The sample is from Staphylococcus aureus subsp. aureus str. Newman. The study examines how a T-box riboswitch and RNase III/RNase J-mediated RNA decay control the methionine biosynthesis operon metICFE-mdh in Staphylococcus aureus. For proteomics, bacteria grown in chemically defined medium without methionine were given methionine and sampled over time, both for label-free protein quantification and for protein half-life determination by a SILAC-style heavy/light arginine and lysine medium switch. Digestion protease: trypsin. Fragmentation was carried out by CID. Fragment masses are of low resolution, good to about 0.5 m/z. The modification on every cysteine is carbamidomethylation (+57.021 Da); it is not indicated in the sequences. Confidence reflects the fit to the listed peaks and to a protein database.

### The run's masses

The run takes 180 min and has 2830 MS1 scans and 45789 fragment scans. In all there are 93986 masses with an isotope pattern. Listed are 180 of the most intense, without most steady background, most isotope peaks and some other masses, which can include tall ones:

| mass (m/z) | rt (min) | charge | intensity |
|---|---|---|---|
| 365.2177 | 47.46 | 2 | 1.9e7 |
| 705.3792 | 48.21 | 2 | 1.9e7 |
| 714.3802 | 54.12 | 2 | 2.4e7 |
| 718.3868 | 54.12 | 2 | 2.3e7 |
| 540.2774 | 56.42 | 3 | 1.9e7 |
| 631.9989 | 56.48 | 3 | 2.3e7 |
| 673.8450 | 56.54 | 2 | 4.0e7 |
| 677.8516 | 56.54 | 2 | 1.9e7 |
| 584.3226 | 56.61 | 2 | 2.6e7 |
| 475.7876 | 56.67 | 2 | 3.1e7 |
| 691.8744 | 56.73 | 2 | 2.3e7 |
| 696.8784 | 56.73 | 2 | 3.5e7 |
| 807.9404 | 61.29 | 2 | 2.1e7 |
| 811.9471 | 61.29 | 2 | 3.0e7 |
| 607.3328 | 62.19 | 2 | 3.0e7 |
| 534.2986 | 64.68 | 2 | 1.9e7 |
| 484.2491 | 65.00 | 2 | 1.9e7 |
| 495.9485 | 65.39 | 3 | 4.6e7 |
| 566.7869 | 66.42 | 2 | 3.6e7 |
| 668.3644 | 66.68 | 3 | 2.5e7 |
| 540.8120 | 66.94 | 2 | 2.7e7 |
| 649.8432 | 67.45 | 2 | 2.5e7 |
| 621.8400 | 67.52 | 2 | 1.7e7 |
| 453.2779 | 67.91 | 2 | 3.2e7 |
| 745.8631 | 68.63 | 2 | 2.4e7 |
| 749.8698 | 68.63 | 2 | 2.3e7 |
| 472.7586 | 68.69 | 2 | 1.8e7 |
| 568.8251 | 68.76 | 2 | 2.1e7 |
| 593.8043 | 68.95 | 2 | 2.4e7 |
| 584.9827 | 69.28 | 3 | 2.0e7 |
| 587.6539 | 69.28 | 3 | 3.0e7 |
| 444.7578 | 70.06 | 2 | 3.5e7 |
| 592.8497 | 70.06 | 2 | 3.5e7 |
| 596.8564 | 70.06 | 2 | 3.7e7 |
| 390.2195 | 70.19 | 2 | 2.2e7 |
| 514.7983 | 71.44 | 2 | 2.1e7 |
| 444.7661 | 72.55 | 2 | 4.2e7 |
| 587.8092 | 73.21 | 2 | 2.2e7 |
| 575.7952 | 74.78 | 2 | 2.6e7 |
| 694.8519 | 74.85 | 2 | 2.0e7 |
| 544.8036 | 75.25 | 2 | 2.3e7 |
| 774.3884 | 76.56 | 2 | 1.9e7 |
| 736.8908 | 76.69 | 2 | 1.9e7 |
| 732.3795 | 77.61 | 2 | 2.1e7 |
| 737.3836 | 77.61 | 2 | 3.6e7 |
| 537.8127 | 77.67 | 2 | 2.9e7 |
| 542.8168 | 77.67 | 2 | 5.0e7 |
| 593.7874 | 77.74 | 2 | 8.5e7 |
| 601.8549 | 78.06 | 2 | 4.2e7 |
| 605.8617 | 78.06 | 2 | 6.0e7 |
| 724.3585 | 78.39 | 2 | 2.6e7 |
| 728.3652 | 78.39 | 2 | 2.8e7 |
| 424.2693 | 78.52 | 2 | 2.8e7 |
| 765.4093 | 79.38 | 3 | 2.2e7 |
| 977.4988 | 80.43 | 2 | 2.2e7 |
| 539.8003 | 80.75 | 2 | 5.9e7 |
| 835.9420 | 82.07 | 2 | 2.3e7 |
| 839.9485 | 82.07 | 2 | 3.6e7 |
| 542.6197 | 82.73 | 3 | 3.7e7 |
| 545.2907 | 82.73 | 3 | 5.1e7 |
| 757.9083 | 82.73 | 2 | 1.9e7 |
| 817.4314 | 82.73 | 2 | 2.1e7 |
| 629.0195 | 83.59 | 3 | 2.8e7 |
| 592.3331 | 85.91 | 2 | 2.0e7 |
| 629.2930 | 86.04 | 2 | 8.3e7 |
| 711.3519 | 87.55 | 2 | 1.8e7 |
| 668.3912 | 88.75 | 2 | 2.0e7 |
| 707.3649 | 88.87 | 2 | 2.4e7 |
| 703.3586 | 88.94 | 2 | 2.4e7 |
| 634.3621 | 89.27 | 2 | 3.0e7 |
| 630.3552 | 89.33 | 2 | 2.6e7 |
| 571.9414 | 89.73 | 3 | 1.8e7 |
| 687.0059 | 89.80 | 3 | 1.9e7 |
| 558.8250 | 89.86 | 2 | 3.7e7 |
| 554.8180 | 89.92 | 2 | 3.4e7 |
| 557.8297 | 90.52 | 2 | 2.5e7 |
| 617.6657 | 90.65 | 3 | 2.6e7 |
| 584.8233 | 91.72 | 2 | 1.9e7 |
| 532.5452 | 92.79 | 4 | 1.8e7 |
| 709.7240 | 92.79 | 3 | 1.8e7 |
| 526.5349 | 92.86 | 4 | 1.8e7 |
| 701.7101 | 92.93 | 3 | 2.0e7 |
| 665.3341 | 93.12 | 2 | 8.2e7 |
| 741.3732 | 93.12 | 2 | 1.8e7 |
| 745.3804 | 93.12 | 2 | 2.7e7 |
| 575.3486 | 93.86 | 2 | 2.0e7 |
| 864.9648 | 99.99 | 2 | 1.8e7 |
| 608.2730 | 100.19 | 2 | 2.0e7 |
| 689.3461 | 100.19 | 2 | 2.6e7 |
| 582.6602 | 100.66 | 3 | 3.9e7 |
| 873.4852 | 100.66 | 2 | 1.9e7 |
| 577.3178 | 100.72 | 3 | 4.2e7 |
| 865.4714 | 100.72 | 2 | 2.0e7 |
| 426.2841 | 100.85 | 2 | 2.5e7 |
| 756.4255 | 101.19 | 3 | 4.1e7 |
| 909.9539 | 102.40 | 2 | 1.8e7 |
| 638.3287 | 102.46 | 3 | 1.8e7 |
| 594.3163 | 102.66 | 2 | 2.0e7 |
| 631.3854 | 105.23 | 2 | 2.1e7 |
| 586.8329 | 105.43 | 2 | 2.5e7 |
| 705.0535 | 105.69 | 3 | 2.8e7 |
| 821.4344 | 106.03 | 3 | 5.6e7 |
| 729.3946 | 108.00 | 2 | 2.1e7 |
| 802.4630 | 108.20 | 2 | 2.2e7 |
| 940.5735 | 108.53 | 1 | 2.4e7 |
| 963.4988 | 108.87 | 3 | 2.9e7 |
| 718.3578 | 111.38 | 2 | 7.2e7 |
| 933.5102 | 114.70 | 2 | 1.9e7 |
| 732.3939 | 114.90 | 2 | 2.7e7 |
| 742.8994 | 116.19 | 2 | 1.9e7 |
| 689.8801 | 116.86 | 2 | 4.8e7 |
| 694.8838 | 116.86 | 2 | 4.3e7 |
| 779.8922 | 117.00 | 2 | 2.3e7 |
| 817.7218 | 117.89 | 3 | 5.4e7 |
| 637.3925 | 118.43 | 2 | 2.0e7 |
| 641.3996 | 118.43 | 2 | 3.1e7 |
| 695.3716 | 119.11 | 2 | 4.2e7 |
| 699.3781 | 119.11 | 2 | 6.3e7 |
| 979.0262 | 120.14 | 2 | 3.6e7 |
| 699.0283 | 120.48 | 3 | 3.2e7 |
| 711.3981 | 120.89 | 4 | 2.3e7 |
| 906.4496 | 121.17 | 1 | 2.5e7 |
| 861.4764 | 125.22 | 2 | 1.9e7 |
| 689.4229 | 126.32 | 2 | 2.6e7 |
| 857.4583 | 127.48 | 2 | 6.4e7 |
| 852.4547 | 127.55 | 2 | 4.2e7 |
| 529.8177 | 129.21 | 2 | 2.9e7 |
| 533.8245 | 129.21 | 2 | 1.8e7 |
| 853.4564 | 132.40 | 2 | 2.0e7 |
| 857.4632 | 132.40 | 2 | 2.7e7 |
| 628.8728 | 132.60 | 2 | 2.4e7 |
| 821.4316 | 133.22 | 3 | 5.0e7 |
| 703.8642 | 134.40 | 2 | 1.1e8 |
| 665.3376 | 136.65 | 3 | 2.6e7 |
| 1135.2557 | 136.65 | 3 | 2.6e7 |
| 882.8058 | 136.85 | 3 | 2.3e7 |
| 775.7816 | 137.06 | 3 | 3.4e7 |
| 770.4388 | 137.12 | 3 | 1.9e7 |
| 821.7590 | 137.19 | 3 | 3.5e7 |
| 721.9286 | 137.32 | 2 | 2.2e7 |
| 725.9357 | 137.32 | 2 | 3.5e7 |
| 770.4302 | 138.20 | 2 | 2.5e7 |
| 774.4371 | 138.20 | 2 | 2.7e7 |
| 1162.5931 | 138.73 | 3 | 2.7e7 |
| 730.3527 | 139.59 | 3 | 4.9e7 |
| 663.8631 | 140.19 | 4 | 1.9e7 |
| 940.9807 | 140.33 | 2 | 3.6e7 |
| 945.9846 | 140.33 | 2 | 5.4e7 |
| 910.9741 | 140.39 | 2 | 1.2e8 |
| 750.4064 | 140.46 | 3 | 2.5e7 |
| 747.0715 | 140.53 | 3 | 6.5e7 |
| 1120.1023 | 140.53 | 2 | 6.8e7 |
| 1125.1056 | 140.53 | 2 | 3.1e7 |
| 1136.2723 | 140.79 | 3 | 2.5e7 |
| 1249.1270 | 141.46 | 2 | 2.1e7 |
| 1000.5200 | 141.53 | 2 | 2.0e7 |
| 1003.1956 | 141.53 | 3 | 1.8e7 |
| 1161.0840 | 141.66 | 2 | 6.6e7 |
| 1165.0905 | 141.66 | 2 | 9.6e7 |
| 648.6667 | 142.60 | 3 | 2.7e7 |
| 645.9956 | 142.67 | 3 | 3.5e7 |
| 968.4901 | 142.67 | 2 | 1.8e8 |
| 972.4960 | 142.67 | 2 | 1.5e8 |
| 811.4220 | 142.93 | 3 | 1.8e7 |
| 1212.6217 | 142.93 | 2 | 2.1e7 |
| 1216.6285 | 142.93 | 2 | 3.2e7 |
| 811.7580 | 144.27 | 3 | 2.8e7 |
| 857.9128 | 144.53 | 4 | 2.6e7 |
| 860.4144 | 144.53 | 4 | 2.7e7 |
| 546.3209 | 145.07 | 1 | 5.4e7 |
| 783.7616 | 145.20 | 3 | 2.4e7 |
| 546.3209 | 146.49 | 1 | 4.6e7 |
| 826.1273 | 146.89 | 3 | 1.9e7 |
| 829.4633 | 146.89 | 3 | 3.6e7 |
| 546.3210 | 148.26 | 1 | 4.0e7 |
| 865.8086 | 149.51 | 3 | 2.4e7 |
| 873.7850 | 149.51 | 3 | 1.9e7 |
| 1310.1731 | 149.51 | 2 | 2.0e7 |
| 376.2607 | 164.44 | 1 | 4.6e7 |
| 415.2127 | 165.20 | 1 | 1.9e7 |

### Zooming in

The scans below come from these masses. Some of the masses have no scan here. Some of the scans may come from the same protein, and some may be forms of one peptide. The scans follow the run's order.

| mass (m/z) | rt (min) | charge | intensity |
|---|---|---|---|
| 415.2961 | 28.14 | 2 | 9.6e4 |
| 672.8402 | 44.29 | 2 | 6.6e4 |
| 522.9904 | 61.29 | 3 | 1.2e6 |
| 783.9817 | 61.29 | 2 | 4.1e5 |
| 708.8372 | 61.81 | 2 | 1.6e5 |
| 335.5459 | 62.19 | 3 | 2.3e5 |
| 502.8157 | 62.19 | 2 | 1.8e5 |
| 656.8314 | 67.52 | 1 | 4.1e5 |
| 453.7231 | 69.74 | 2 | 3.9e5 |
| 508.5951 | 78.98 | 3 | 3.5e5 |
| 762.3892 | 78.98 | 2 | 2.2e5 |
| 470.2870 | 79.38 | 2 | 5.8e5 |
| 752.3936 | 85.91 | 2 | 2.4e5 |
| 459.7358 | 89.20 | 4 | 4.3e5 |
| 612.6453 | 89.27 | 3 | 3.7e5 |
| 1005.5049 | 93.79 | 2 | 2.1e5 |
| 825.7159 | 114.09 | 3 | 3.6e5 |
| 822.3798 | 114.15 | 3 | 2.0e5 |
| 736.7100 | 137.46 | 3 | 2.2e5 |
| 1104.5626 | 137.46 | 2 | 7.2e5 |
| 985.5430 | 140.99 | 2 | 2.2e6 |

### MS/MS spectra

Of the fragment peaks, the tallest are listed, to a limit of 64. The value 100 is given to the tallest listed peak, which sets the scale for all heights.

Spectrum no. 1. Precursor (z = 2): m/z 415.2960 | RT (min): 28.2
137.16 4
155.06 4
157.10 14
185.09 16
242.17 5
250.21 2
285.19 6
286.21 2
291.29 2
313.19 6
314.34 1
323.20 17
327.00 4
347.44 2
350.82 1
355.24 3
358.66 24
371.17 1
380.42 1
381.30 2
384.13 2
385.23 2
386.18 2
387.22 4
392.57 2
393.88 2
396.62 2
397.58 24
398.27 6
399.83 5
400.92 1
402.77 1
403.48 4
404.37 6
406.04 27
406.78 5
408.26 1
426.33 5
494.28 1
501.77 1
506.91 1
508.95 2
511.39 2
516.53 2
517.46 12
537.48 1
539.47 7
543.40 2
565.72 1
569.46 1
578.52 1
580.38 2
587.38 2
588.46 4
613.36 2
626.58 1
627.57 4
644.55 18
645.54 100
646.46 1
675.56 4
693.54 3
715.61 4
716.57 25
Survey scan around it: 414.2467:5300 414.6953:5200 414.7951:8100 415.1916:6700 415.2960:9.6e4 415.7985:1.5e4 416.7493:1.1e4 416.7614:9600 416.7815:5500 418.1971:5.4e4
Peak identities: 155.06 -> y(1) +K[+8.0142], 291.29 -> y(2) +K[+8.0142], 404.37 -> y(3) +L, 517.46 -> y(4) +I, 588.46 -> y(5) +A, 645.54 -> y(6) +G, 323.20 -> y(6)^2+, 716.57 -> y(7) +A, 358.66 -> y(7)^2+, 185.09 -> b(2) +LA, 242.17 -> b(3) +G, 313.19 -> b(4) +A, 426.33 -> b(5) +I, 539.47 -> b(6) +L, 675.56 -> b(7) +K[+8.0142], 137.16 -> y(1)-18, 157.10 -> a(2), 511.39 -> a(6), 646.46 -> y(6) isotope
Rank 1: LAGAILK[+8.0142]K[+8.0142]
ID confidence: very high
Other candidates: nothing close

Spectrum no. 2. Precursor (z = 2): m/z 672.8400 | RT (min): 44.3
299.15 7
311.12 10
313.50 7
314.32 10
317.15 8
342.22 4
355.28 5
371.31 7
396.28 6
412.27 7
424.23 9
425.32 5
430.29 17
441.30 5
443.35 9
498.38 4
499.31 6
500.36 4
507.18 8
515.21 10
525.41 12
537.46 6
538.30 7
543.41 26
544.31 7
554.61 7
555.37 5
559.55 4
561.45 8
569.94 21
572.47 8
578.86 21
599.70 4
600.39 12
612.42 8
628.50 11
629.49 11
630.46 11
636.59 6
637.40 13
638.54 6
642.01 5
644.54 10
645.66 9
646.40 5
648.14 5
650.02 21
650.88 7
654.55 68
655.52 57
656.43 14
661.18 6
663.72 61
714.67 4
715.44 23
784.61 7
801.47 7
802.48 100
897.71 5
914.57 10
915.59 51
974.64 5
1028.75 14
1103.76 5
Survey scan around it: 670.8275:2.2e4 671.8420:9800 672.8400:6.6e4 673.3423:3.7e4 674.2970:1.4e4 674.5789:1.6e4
Peak identities: 371.31 -> y(3) +ESK[+8.0142], 499.31 -> y(4) +Q, 600.39 -> y(5) +T, 715.44 -> y(6) +D, 802.48 -> y(7) +S, 915.59 -> y(8) +L, 1028.75 -> y(9) +L, 578.86 -> y(10)^2+ +Q, 629.49 -> y(11)^2+ +T, 317.15 -> b(3) +STQ, 430.29 -> b(4) +L, 543.41 -> b(5) +L, 630.46 -> b(6) +S, 974.64 -> b(9) +DTQ, 1103.76 -> b(10) +E, 569.94 -> y(10)-18^2+, 299.15 -> b(3)-18, 412.27 -> b(4)-18, 525.41 -> b(5)-18, 612.42 -> b(6)-18, 663.72 -> p-18^2+, 544.31 -> b(5) isotope
Rank 1: STQLLSDTQESK[+8.0142]
ID confidence: very high
Other candidates: nothing close

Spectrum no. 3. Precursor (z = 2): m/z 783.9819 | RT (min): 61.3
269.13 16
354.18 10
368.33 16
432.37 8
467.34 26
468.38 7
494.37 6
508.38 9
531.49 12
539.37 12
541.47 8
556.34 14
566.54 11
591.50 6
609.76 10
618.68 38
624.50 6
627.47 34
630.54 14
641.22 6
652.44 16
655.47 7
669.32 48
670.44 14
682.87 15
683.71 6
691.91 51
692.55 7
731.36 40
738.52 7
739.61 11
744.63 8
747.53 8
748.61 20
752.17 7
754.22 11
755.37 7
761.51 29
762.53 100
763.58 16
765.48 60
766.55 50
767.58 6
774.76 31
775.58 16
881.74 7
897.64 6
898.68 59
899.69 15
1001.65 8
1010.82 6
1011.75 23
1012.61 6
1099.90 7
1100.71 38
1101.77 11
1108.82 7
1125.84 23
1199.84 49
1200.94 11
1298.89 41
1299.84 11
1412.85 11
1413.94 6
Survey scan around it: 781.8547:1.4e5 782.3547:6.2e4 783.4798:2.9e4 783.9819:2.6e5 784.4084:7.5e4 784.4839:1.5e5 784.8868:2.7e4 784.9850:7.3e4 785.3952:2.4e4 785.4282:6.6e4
Peak identities: 269.13 -> y(2) +NK[+8.0142], 368.33 -> y(3) +V, 467.34 -> y(4) +V, 566.54 -> y(5) +V, 762.53 -> y(7) +PV, 898.68 -> y(8) +K[+8.0142], 1011.75 -> y(9) +L, 1125.84 -> y(10) +N, 627.47 -> y(11)^2+ +Q, 691.91 -> y(12)^2+ +E, 748.61 -> y(13)^2+ +L, 556.34 -> b(5), 669.32 -> b(6) +L, 1001.65 -> b(9) +K[+8.0142]PV, 1100.71 -> b(10) +V, 1199.84 -> b(11) +V, 1298.89 -> b(12) +V, 1412.85 -> b(13) +N, 881.74 -> y(8)-17, 1108.82 -> y(10)-17, 739.61 -> y(13)-18^2+, 539.37 -> b(5)-17, 652.44 -> b(6)-17, 774.76 -> p-18^2+, 468.38 -> y(4) isotope, 670.44 -> b(6) isotope, 763.58 -> y(7) isotope, 899.69 -> y(8) isotope, 1012.61 -> y(9) isotope, 1101.77 -> b(10) isotope, 1200.94 -> b(11) isotope, 1299.84 -> b(12) isotope, 1413.94 -> b(13) isotope
Rank 1: ALEQNLK[+8.0142]PVVVVNK[+8.0142]
ID confidence: very high
Other candidates: nothing close

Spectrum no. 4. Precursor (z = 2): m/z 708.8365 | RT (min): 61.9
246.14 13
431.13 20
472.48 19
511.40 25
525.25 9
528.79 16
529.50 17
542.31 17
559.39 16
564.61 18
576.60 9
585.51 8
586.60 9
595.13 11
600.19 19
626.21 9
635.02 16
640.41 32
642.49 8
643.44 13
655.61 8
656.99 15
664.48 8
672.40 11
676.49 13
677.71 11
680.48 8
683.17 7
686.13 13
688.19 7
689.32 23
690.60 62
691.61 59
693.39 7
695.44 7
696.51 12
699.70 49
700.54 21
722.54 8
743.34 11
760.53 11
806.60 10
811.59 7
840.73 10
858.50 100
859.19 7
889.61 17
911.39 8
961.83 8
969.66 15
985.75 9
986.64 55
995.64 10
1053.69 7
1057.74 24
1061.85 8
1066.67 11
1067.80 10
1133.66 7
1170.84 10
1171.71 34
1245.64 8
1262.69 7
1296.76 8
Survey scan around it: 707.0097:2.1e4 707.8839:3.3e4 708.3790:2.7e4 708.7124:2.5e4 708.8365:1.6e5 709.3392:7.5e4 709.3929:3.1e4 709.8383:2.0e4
Peak identities: 511.40 -> y(4), 640.41 -> y(5) +E, 858.50 -> y(7) +FA, 986.64 -> y(8) +Q, 1057.74 -> y(9) +A, 529.50 -> y(9)^2+, 1171.71 -> y(10) +N, 586.60 -> y(10)^2+, 643.44 -> y(11)^2+ +N, 246.14 -> b(2) +MN, 431.13 -> b(4) +NA, 559.39 -> b(5) +Q, 1133.66 -> b(10), 1262.69 -> b(11) +E, 693.39 -> y(6)-18, 542.31 -> b(5)-17, 689.32 -> b(6)-17, 1245.64 -> b(11)-17, 699.70 -> p-18^2+
Rank 1: MNNAQFAENLEK[+8.0142]
ID confidence: very high
Other candidates: nothing close

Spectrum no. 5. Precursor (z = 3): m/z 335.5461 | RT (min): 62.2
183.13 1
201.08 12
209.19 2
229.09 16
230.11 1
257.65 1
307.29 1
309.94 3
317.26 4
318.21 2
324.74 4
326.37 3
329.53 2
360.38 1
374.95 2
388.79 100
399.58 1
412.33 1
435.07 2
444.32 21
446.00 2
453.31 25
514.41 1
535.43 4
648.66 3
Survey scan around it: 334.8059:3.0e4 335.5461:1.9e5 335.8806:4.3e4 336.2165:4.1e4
Peak identities: 535.43 -> y(4), 648.66 -> y(5) +I, 324.74 -> y(5)^2+, 388.79 -> y(6)^2+ +Q, 229.09 -> b(2) +LD, 453.31 -> b(4)-17, 201.08 -> a(2)
Rank 1: LDQILR[+10.0083]TK[+8.0142]
ID confidence: very high
Other candidates: nothing close

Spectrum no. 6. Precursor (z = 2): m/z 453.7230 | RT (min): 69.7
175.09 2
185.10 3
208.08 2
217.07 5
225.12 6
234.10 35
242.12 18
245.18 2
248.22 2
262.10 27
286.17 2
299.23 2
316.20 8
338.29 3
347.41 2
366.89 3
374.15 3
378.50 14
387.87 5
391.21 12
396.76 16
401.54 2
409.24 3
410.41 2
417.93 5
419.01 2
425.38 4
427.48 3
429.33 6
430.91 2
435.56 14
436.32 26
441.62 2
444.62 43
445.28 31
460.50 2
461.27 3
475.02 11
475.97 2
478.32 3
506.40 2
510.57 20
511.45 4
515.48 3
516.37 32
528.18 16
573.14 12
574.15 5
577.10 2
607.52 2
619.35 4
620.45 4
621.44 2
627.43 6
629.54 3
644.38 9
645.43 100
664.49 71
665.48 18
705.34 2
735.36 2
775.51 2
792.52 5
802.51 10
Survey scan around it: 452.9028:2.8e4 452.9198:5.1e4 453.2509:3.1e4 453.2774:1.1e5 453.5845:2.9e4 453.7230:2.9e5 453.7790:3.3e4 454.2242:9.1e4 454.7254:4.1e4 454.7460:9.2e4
Peak identities: 185.10 -> y(1) +R[+10.0083], 316.20 -> y(2) +M, 429.33 -> y(3) +L, 516.37 -> y(4) +S, 645.43 -> y(5) +E, 792.52 -> y(6) +F, 396.76 -> y(6)^2+, 262.10 -> b(2) +NF, 391.21 -> b(3) +E, 478.32 -> b(4) +S, 299.23 -> y(2)-17, 627.43 -> y(5)-18, 245.18 -> b(2)-17, 374.15 -> b(3)-17, 461.27 -> b(4)-17, 234.10 -> a(2), 444.62 -> p-18^2+
Rank 1: NFESLMR[+10.0083]
ID confidence: very high
Other candidates: nothing close

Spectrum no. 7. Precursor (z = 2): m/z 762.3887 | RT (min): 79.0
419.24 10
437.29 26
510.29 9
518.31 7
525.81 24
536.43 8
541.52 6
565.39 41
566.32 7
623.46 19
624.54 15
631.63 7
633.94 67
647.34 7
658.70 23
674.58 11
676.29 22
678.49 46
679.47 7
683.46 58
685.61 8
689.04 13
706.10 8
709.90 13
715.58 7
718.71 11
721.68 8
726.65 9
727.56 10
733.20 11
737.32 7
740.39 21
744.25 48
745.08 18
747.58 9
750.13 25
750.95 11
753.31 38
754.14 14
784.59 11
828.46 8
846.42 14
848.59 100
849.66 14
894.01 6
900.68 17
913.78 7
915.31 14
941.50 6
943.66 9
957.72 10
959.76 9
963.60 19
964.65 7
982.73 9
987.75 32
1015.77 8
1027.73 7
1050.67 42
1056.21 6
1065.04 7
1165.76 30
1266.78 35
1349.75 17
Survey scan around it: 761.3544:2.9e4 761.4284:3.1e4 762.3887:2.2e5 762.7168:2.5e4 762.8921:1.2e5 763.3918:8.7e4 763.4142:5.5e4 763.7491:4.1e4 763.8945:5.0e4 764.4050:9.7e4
Peak identities: 437.29 -> y(3) +FDR, 565.39 -> y(4) +K, 678.49 -> y(5) +I, 848.59 -> y(7) +GI, 963.60 -> y(8) +D, 1050.67 -> y(9) +S, 525.81 -> y(9)^2+, 1165.76 -> y(10) +D, 1266.78 -> y(11) +T, 633.94 -> y(11)^2+, 683.46 -> y(12)^2+ +V, 676.29 -> b(7), 846.42 -> b(9) +GI, 1349.75 -> b(13), 419.24 -> y(3)-18, 674.58 -> y(12)-18^2+, 828.46 -> b(9)-18, 941.50 -> b(10)-18, 753.31 -> p-18^2+, 566.32 -> y(4) isotope, 679.47 -> y(5) isotope, 849.66 -> y(7) isotope, 964.65 -> y(8) isotope
Rank 1: SAVTDSDGIIKFDR
ID confidence: very high
Other candidates: nothing close

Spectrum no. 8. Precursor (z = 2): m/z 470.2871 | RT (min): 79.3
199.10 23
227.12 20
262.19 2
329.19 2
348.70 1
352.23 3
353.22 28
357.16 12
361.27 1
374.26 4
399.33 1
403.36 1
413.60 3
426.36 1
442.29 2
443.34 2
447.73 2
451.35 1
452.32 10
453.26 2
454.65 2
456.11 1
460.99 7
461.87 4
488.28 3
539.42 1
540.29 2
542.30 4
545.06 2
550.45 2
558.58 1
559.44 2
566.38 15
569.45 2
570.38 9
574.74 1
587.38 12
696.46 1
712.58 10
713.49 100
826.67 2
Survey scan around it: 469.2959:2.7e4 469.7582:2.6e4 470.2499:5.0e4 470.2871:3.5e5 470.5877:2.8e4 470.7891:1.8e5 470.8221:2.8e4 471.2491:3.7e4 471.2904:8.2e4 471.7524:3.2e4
Peak identities: 353.22 -> y(3) +PAR[+10.0083], 452.32 -> y(4) +V, 566.38 -> y(5) +N, 713.49 -> y(6) +F, 227.12 -> b(2) +LI, 374.26 -> b(3) +F, 488.28 -> b(4) +N, 587.38 -> b(5) +V, 570.38 -> b(5)-17, 199.10 -> a(2), 559.44 -> a(5), 357.16 -> y(6)^2+ or b(3)-17, 453.26 -> y(4) isotope
Rank 1: LIFNVPAR[+10.0083]
ID confidence: very high
Other candidates: nothing close

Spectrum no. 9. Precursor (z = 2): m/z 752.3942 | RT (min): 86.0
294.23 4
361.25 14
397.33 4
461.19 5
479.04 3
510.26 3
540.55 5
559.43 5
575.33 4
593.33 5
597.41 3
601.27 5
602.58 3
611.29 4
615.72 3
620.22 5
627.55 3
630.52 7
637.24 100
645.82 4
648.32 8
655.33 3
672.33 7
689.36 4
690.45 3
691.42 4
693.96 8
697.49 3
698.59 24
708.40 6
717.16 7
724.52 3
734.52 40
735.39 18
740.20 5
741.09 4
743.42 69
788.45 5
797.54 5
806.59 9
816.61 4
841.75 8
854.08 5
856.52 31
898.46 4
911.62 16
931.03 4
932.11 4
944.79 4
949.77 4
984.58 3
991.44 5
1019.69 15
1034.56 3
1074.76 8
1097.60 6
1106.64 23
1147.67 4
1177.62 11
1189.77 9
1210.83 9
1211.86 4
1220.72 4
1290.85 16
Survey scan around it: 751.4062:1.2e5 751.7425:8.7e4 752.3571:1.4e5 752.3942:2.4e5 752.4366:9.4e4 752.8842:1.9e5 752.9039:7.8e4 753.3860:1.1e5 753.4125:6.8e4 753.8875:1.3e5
Peak identities: 397.33 -> y(3) +IEK[+8.0142], 698.59 -> y(6) +STL, 797.54 -> y(7) +V, 911.62 -> y(8) +N, 1074.76 -> y(9) +Y, 1189.77 -> y(10) +D, 1290.85 -> y(11) +T, 593.33 -> b(5), 806.59 -> b(7) +NV, 1220.72 -> b(11), 637.24 -> y(11)-18^2+, 575.33 -> b(5)-18, 689.36 -> b(6)-18, 788.45 -> b(7)-18, 743.42 -> p-18^2+
Rank 1: VNTDYNVSTLIEK[+8.0142]
ID confidence: very high
Other candidates: nothing close

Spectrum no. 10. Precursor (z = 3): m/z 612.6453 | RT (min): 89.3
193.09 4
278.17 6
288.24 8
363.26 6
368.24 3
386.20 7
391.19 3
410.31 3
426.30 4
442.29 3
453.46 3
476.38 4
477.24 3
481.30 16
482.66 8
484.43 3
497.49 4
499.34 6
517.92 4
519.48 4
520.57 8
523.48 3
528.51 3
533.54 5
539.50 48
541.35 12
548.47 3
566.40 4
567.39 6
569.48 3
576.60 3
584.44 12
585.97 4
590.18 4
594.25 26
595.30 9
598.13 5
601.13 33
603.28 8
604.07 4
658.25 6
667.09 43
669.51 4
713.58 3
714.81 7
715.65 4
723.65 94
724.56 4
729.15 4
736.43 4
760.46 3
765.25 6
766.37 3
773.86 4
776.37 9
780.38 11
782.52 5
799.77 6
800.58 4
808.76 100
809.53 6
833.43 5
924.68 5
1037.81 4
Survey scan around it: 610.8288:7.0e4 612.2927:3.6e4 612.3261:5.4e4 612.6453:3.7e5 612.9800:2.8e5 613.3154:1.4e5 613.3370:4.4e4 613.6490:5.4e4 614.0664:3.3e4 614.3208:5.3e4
Peak identities: 833.43 -> y(6), 541.35 -> y(8)^2+ +TF, 667.09 -> y(10)^2+ +NH, 723.65 -> y(11)^2+ +I, 780.38 -> y(12)^2+ +I, 520.57 -> y(12)^3+, 808.76 -> y(13)^2+ +G, 539.50 -> y(13)^3+, 278.17 -> b(3) +GYG, 391.19 -> b(4) +I, 410.31 -> y(3)-18, 193.09 -> a(2), 482.66 -> y(11)^3+ or y(7)-17^2+
Rank 1: GYGIINHTFEEFRPR
ID confidence: very high
Other candidates: nothing close

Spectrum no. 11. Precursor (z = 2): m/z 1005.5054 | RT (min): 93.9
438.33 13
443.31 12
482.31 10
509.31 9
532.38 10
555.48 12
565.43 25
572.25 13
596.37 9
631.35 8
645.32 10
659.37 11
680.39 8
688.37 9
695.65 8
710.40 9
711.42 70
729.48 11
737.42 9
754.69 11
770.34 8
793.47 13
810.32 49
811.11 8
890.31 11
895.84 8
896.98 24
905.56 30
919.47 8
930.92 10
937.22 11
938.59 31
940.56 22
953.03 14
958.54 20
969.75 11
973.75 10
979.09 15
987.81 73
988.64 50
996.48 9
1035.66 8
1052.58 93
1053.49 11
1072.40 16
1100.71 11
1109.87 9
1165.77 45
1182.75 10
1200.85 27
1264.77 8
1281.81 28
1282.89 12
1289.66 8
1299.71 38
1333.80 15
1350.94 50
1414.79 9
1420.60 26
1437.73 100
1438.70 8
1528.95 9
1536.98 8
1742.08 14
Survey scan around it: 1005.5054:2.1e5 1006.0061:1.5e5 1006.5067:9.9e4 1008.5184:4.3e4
Peak identities: 482.31 -> y(4), 596.37 -> y(5) +N, 711.42 -> y(6) +D, 810.32 -> y(7) +V, 938.59 -> y(8) +Q, 1052.58 -> y(9) +N, 1165.77 -> y(10) +L, 1350.94 -> y(12) +GQ, 1437.73 -> y(13) +S, 1536.98 -> y(14) +V, 905.56 -> y(17)^2+ +ADS, 958.54 -> b(10), 1072.40 -> b(11) +N, 1299.71 -> b(13) +QV, 1414.79 -> b(14) +D, 1528.95 -> b(15) +N, 1742.08 -> b(17) +NV, 793.47 -> y(7)-17, 1035.66 -> y(9)-17, 1333.80 -> y(12)-17, 555.48 -> b(6)-18, 940.56 -> b(10)-18, 1182.75 -> b(12)-18, 1281.81 -> b(13)-18, 996.48 -> p-18^2+, 1053.49 -> y(9) isotope, 1282.89 -> b(13)-18 isotope, 1438.70 -> y(13) isotope
Rank 1: SIADSVSGQLNQVDNNVNK[+8.0142]
ID confidence: very high
Other candidates: nothing close

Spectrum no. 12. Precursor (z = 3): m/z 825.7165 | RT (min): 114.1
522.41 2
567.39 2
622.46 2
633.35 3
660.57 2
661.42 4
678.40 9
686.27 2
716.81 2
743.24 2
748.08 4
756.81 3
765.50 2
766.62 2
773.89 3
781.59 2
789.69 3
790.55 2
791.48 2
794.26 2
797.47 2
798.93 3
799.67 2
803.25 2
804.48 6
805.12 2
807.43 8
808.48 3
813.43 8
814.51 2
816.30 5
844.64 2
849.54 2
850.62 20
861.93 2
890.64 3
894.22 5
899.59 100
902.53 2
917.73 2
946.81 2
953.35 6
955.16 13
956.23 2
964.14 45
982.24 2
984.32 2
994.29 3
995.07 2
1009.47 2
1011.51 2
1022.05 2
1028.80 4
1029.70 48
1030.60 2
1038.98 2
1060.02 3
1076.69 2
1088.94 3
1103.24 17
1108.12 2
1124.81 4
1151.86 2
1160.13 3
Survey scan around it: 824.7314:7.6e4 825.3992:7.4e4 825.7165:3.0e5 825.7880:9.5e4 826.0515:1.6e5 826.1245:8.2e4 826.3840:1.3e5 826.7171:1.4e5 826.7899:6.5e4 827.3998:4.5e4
Peak identities: 850.62 -> y(15)^2+, 899.59 -> y(16)^2+ +P, 964.14 -> y(17)^2+ +E, 1029.70 -> y(18)^2+ +M, 1103.24 -> y(19)^2+ +F, 1160.13 -> y(20)^2+ +N, 678.40 -> b(6), 1088.94 -> b(20)^2+, 813.43 -> y(14)-18^2+, 955.16 -> y(17)-18^2+
Rank 1: GVNFMEPGTEVYEGMIVGEHNR[+10.0083]
ID confidence: high
Other candidates: nothing close

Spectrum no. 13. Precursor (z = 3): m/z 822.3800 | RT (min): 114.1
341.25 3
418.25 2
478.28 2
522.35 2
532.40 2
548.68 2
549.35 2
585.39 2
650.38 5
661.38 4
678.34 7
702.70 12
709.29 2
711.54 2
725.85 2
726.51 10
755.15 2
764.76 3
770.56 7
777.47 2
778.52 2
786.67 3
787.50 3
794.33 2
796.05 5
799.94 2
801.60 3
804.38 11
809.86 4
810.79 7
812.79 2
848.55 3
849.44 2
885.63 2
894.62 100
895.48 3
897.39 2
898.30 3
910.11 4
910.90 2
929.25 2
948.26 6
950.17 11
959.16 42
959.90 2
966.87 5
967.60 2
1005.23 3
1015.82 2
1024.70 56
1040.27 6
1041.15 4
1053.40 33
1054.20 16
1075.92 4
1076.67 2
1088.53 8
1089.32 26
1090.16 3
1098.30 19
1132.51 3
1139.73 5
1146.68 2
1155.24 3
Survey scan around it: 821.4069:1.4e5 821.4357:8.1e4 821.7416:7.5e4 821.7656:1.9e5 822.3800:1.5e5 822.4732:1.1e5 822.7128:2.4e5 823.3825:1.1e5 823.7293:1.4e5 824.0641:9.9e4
Relative to scan 12, the neutral mass is about 10.01 Da lighter. The peaks in common include scan 12's b(6). Shifted by that mass, divided by the ion's charge: scan 12's y(16)^2+ to 894.62, y(17)^2+ to 959.16, y(18)^2+ to 1024.70, y(19)^2+ to 1098.30, y(20)^2+ to 1155.24.
Peak identities: 702.70 -> y(12)^2+, 894.62 -> y(16)^2+, 959.16 -> y(17)^2+ +E, 1024.70 -> y(18)^2+ +M, 1098.30 -> y(19)^2+ +F, 1155.24 -> y(20)^2+ +N, 418.25 -> b(4), 549.35 -> b(5) +M, 678.34 -> b(6) +E, 950.17 -> y(17)-18^2+, 804.38 -> a(8), 1089.32 -> b(20)^2+ or y(19)-18^2+
Rank 1: GVNFMEPGTEVYEGMIVGEHNR
ID confidence: high
Other candidates: nothing close

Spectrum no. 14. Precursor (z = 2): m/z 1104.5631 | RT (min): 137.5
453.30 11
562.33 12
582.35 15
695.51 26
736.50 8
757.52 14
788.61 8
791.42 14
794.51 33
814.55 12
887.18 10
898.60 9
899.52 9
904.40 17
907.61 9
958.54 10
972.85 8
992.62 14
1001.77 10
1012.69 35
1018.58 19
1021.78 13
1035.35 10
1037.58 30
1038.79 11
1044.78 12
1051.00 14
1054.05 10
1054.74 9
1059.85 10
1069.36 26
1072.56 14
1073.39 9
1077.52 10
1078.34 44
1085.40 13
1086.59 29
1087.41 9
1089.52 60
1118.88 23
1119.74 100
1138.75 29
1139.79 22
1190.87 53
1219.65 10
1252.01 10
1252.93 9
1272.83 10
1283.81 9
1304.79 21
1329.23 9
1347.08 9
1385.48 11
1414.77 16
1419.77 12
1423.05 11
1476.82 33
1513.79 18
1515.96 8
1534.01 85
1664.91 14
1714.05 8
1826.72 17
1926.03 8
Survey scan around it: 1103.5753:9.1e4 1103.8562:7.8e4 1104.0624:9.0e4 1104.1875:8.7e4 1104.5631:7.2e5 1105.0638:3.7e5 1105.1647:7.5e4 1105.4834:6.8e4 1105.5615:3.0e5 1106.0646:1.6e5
Peak identities: 453.30 -> y(4), 582.35 -> y(5) +E, 695.51 -> y(6) +L, 794.51 -> y(7) +V, 907.61 -> y(8) +I, 1119.74 -> y(10) +PD, 1190.87 -> y(11) +A, 1304.79 -> y(12) +N, 1419.77 -> y(13) +D, 1476.82 -> y(14) +G, 1534.01 -> y(15) +G, 1664.91 -> y(16) +M, 898.60 -> y(17)^2+ +M, 1012.69 -> y(19)^2+ +ID, 904.40 -> b(9), 1018.58 -> b(10) +N, 1089.52 -> b(11) +A, 1414.77 -> b(14) +PDI, 1513.79 -> b(15) +V, 1926.03 -> b(19), 1072.56 -> b(11)-17, 1073.39 -> b(11)-17 isotope
Rank 1: LAIDMMGGDNAPDIVLEAVQK[+8.0142]
ID confidence: very high
Other candidates: nothing close

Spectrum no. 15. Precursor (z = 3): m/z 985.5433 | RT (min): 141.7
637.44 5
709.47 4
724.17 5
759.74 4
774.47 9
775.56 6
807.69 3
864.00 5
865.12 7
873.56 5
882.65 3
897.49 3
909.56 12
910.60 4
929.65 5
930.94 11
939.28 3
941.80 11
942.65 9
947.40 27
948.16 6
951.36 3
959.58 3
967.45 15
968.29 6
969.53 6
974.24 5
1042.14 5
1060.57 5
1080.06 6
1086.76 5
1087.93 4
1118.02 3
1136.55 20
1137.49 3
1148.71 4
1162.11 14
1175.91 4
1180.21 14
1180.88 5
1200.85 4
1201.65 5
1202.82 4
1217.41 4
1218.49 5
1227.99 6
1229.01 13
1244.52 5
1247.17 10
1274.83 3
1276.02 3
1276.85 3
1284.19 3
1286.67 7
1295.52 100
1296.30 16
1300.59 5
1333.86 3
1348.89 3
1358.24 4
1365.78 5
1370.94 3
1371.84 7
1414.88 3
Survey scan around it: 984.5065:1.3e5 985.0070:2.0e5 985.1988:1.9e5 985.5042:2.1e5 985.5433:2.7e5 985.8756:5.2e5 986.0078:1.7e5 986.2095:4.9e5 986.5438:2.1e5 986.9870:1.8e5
Peak identities: 929.65 -> y(8), 1060.57 -> y(9) +M, 897.49 -> y(16)^2+, 1162.11 -> y(21)^2+, 1247.17 -> y(23)^2+ +GI, 1295.52 -> y(24)^2+ +P, 909.56 -> y(25)^3+ +K[+8.0142], 947.40 -> y(26)^3+ +N, 1274.83 -> b(12), 774.47 -> b(15)-18^2+
Rank 1: DNK[+8.0142]PGITNLISIYAGLTDMPIK[+8.0142]DIEAK[+8.0142]
ID confidence: very high
Other candidates: nothing close

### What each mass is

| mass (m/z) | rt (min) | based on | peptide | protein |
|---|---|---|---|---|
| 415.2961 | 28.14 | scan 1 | LAGAILK[+8.0142]K[+8.0142] | plsX |
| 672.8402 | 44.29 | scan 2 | STQLLSDTQESK[+8.0142] | esaA |
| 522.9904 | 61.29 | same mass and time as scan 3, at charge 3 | ALEQNLK[+8.0142]PVVVVNK[+8.0142] | bipA |
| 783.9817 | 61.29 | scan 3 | ALEQNLK[+8.0142]PVVVVNK[+8.0142] | bipA |
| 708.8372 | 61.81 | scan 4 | MNNAQFAENLEK[+8.0142] | esaA |
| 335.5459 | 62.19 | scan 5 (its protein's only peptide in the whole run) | LDQILR[+10.0083]TK[+8.0142] | PTS sugar transporter subunit IIA (A0A5S9ET72) (rests on one peptide) |
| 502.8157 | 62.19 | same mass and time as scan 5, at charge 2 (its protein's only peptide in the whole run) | LDQILR[+10.0083]TK[+8.0142] | PTS sugar transporter subunit IIA (A0A5S9ET72) (rests on one peptide) |
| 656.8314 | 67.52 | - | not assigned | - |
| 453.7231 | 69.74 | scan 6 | NFESLMR[+10.0083] | Acid shock protein (A0A6K0NU14) |
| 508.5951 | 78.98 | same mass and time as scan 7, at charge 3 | SAVTDSDGIIKFDR | trpS |
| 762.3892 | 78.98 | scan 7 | SAVTDSDGIIKFDR | trpS |
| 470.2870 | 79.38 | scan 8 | LIFNVPAR[+10.0083] | bipA |
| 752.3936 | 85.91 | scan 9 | VNTDYNVSTLIEK[+8.0142] | esaA |
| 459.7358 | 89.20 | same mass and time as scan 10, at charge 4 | GYGIINHTFEEFRPR | bipA |
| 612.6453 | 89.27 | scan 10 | GYGIINHTFEEFRPR | bipA |
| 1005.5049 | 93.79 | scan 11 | SIADSVSGQLNQVDNNVNK[+8.0142] | esaA |
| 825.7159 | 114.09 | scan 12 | GVNFMEPGTEVYEGMIVGEHNR[+10.0083] | bipA |
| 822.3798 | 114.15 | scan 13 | GVNFMEPGTEVYEGMIVGEHNR | bipA |
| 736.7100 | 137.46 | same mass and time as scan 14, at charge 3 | LAIDMMGGDNAPDIVLEAVQK[+8.0142] | plsX |
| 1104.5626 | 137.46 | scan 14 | LAIDMMGGDNAPDIVLEAVQK[+8.0142] | plsX |
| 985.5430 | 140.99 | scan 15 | DNK[+8.0142]PGITNLISIYAGLTDMPIK[+8.0142]DIEAK[+8.0142] | trpS |

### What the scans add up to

- Scans 1 and 14: 2 peptides of Phosphate acyltransferase (plsX, A6QGC9). These scans cover residues 4-24 and 255-262 of its 328 residues.
- Scans 2, 4, 9 and 11: 4 peptides of Type VII secretion system accessory factor EsaA (esaA, P0C049). These scans cover residues 243-255, 368-379 and 716-746 of its 1009 residues.
- Scans 3, 8, 10, 12 and 13: 4 peptides of Large ribosomal subunit assembly factor BipA (bipA, A0A0H3KC48). These scans cover residues 119-132, 442-449, 464-478 and 511-532 of its 615 residues.
- Scans 7 and 15: 2 peptides of Tryptophan--tRNA ligase (trpS, P67592). These scans cover residues 220-260 of its 329 residues.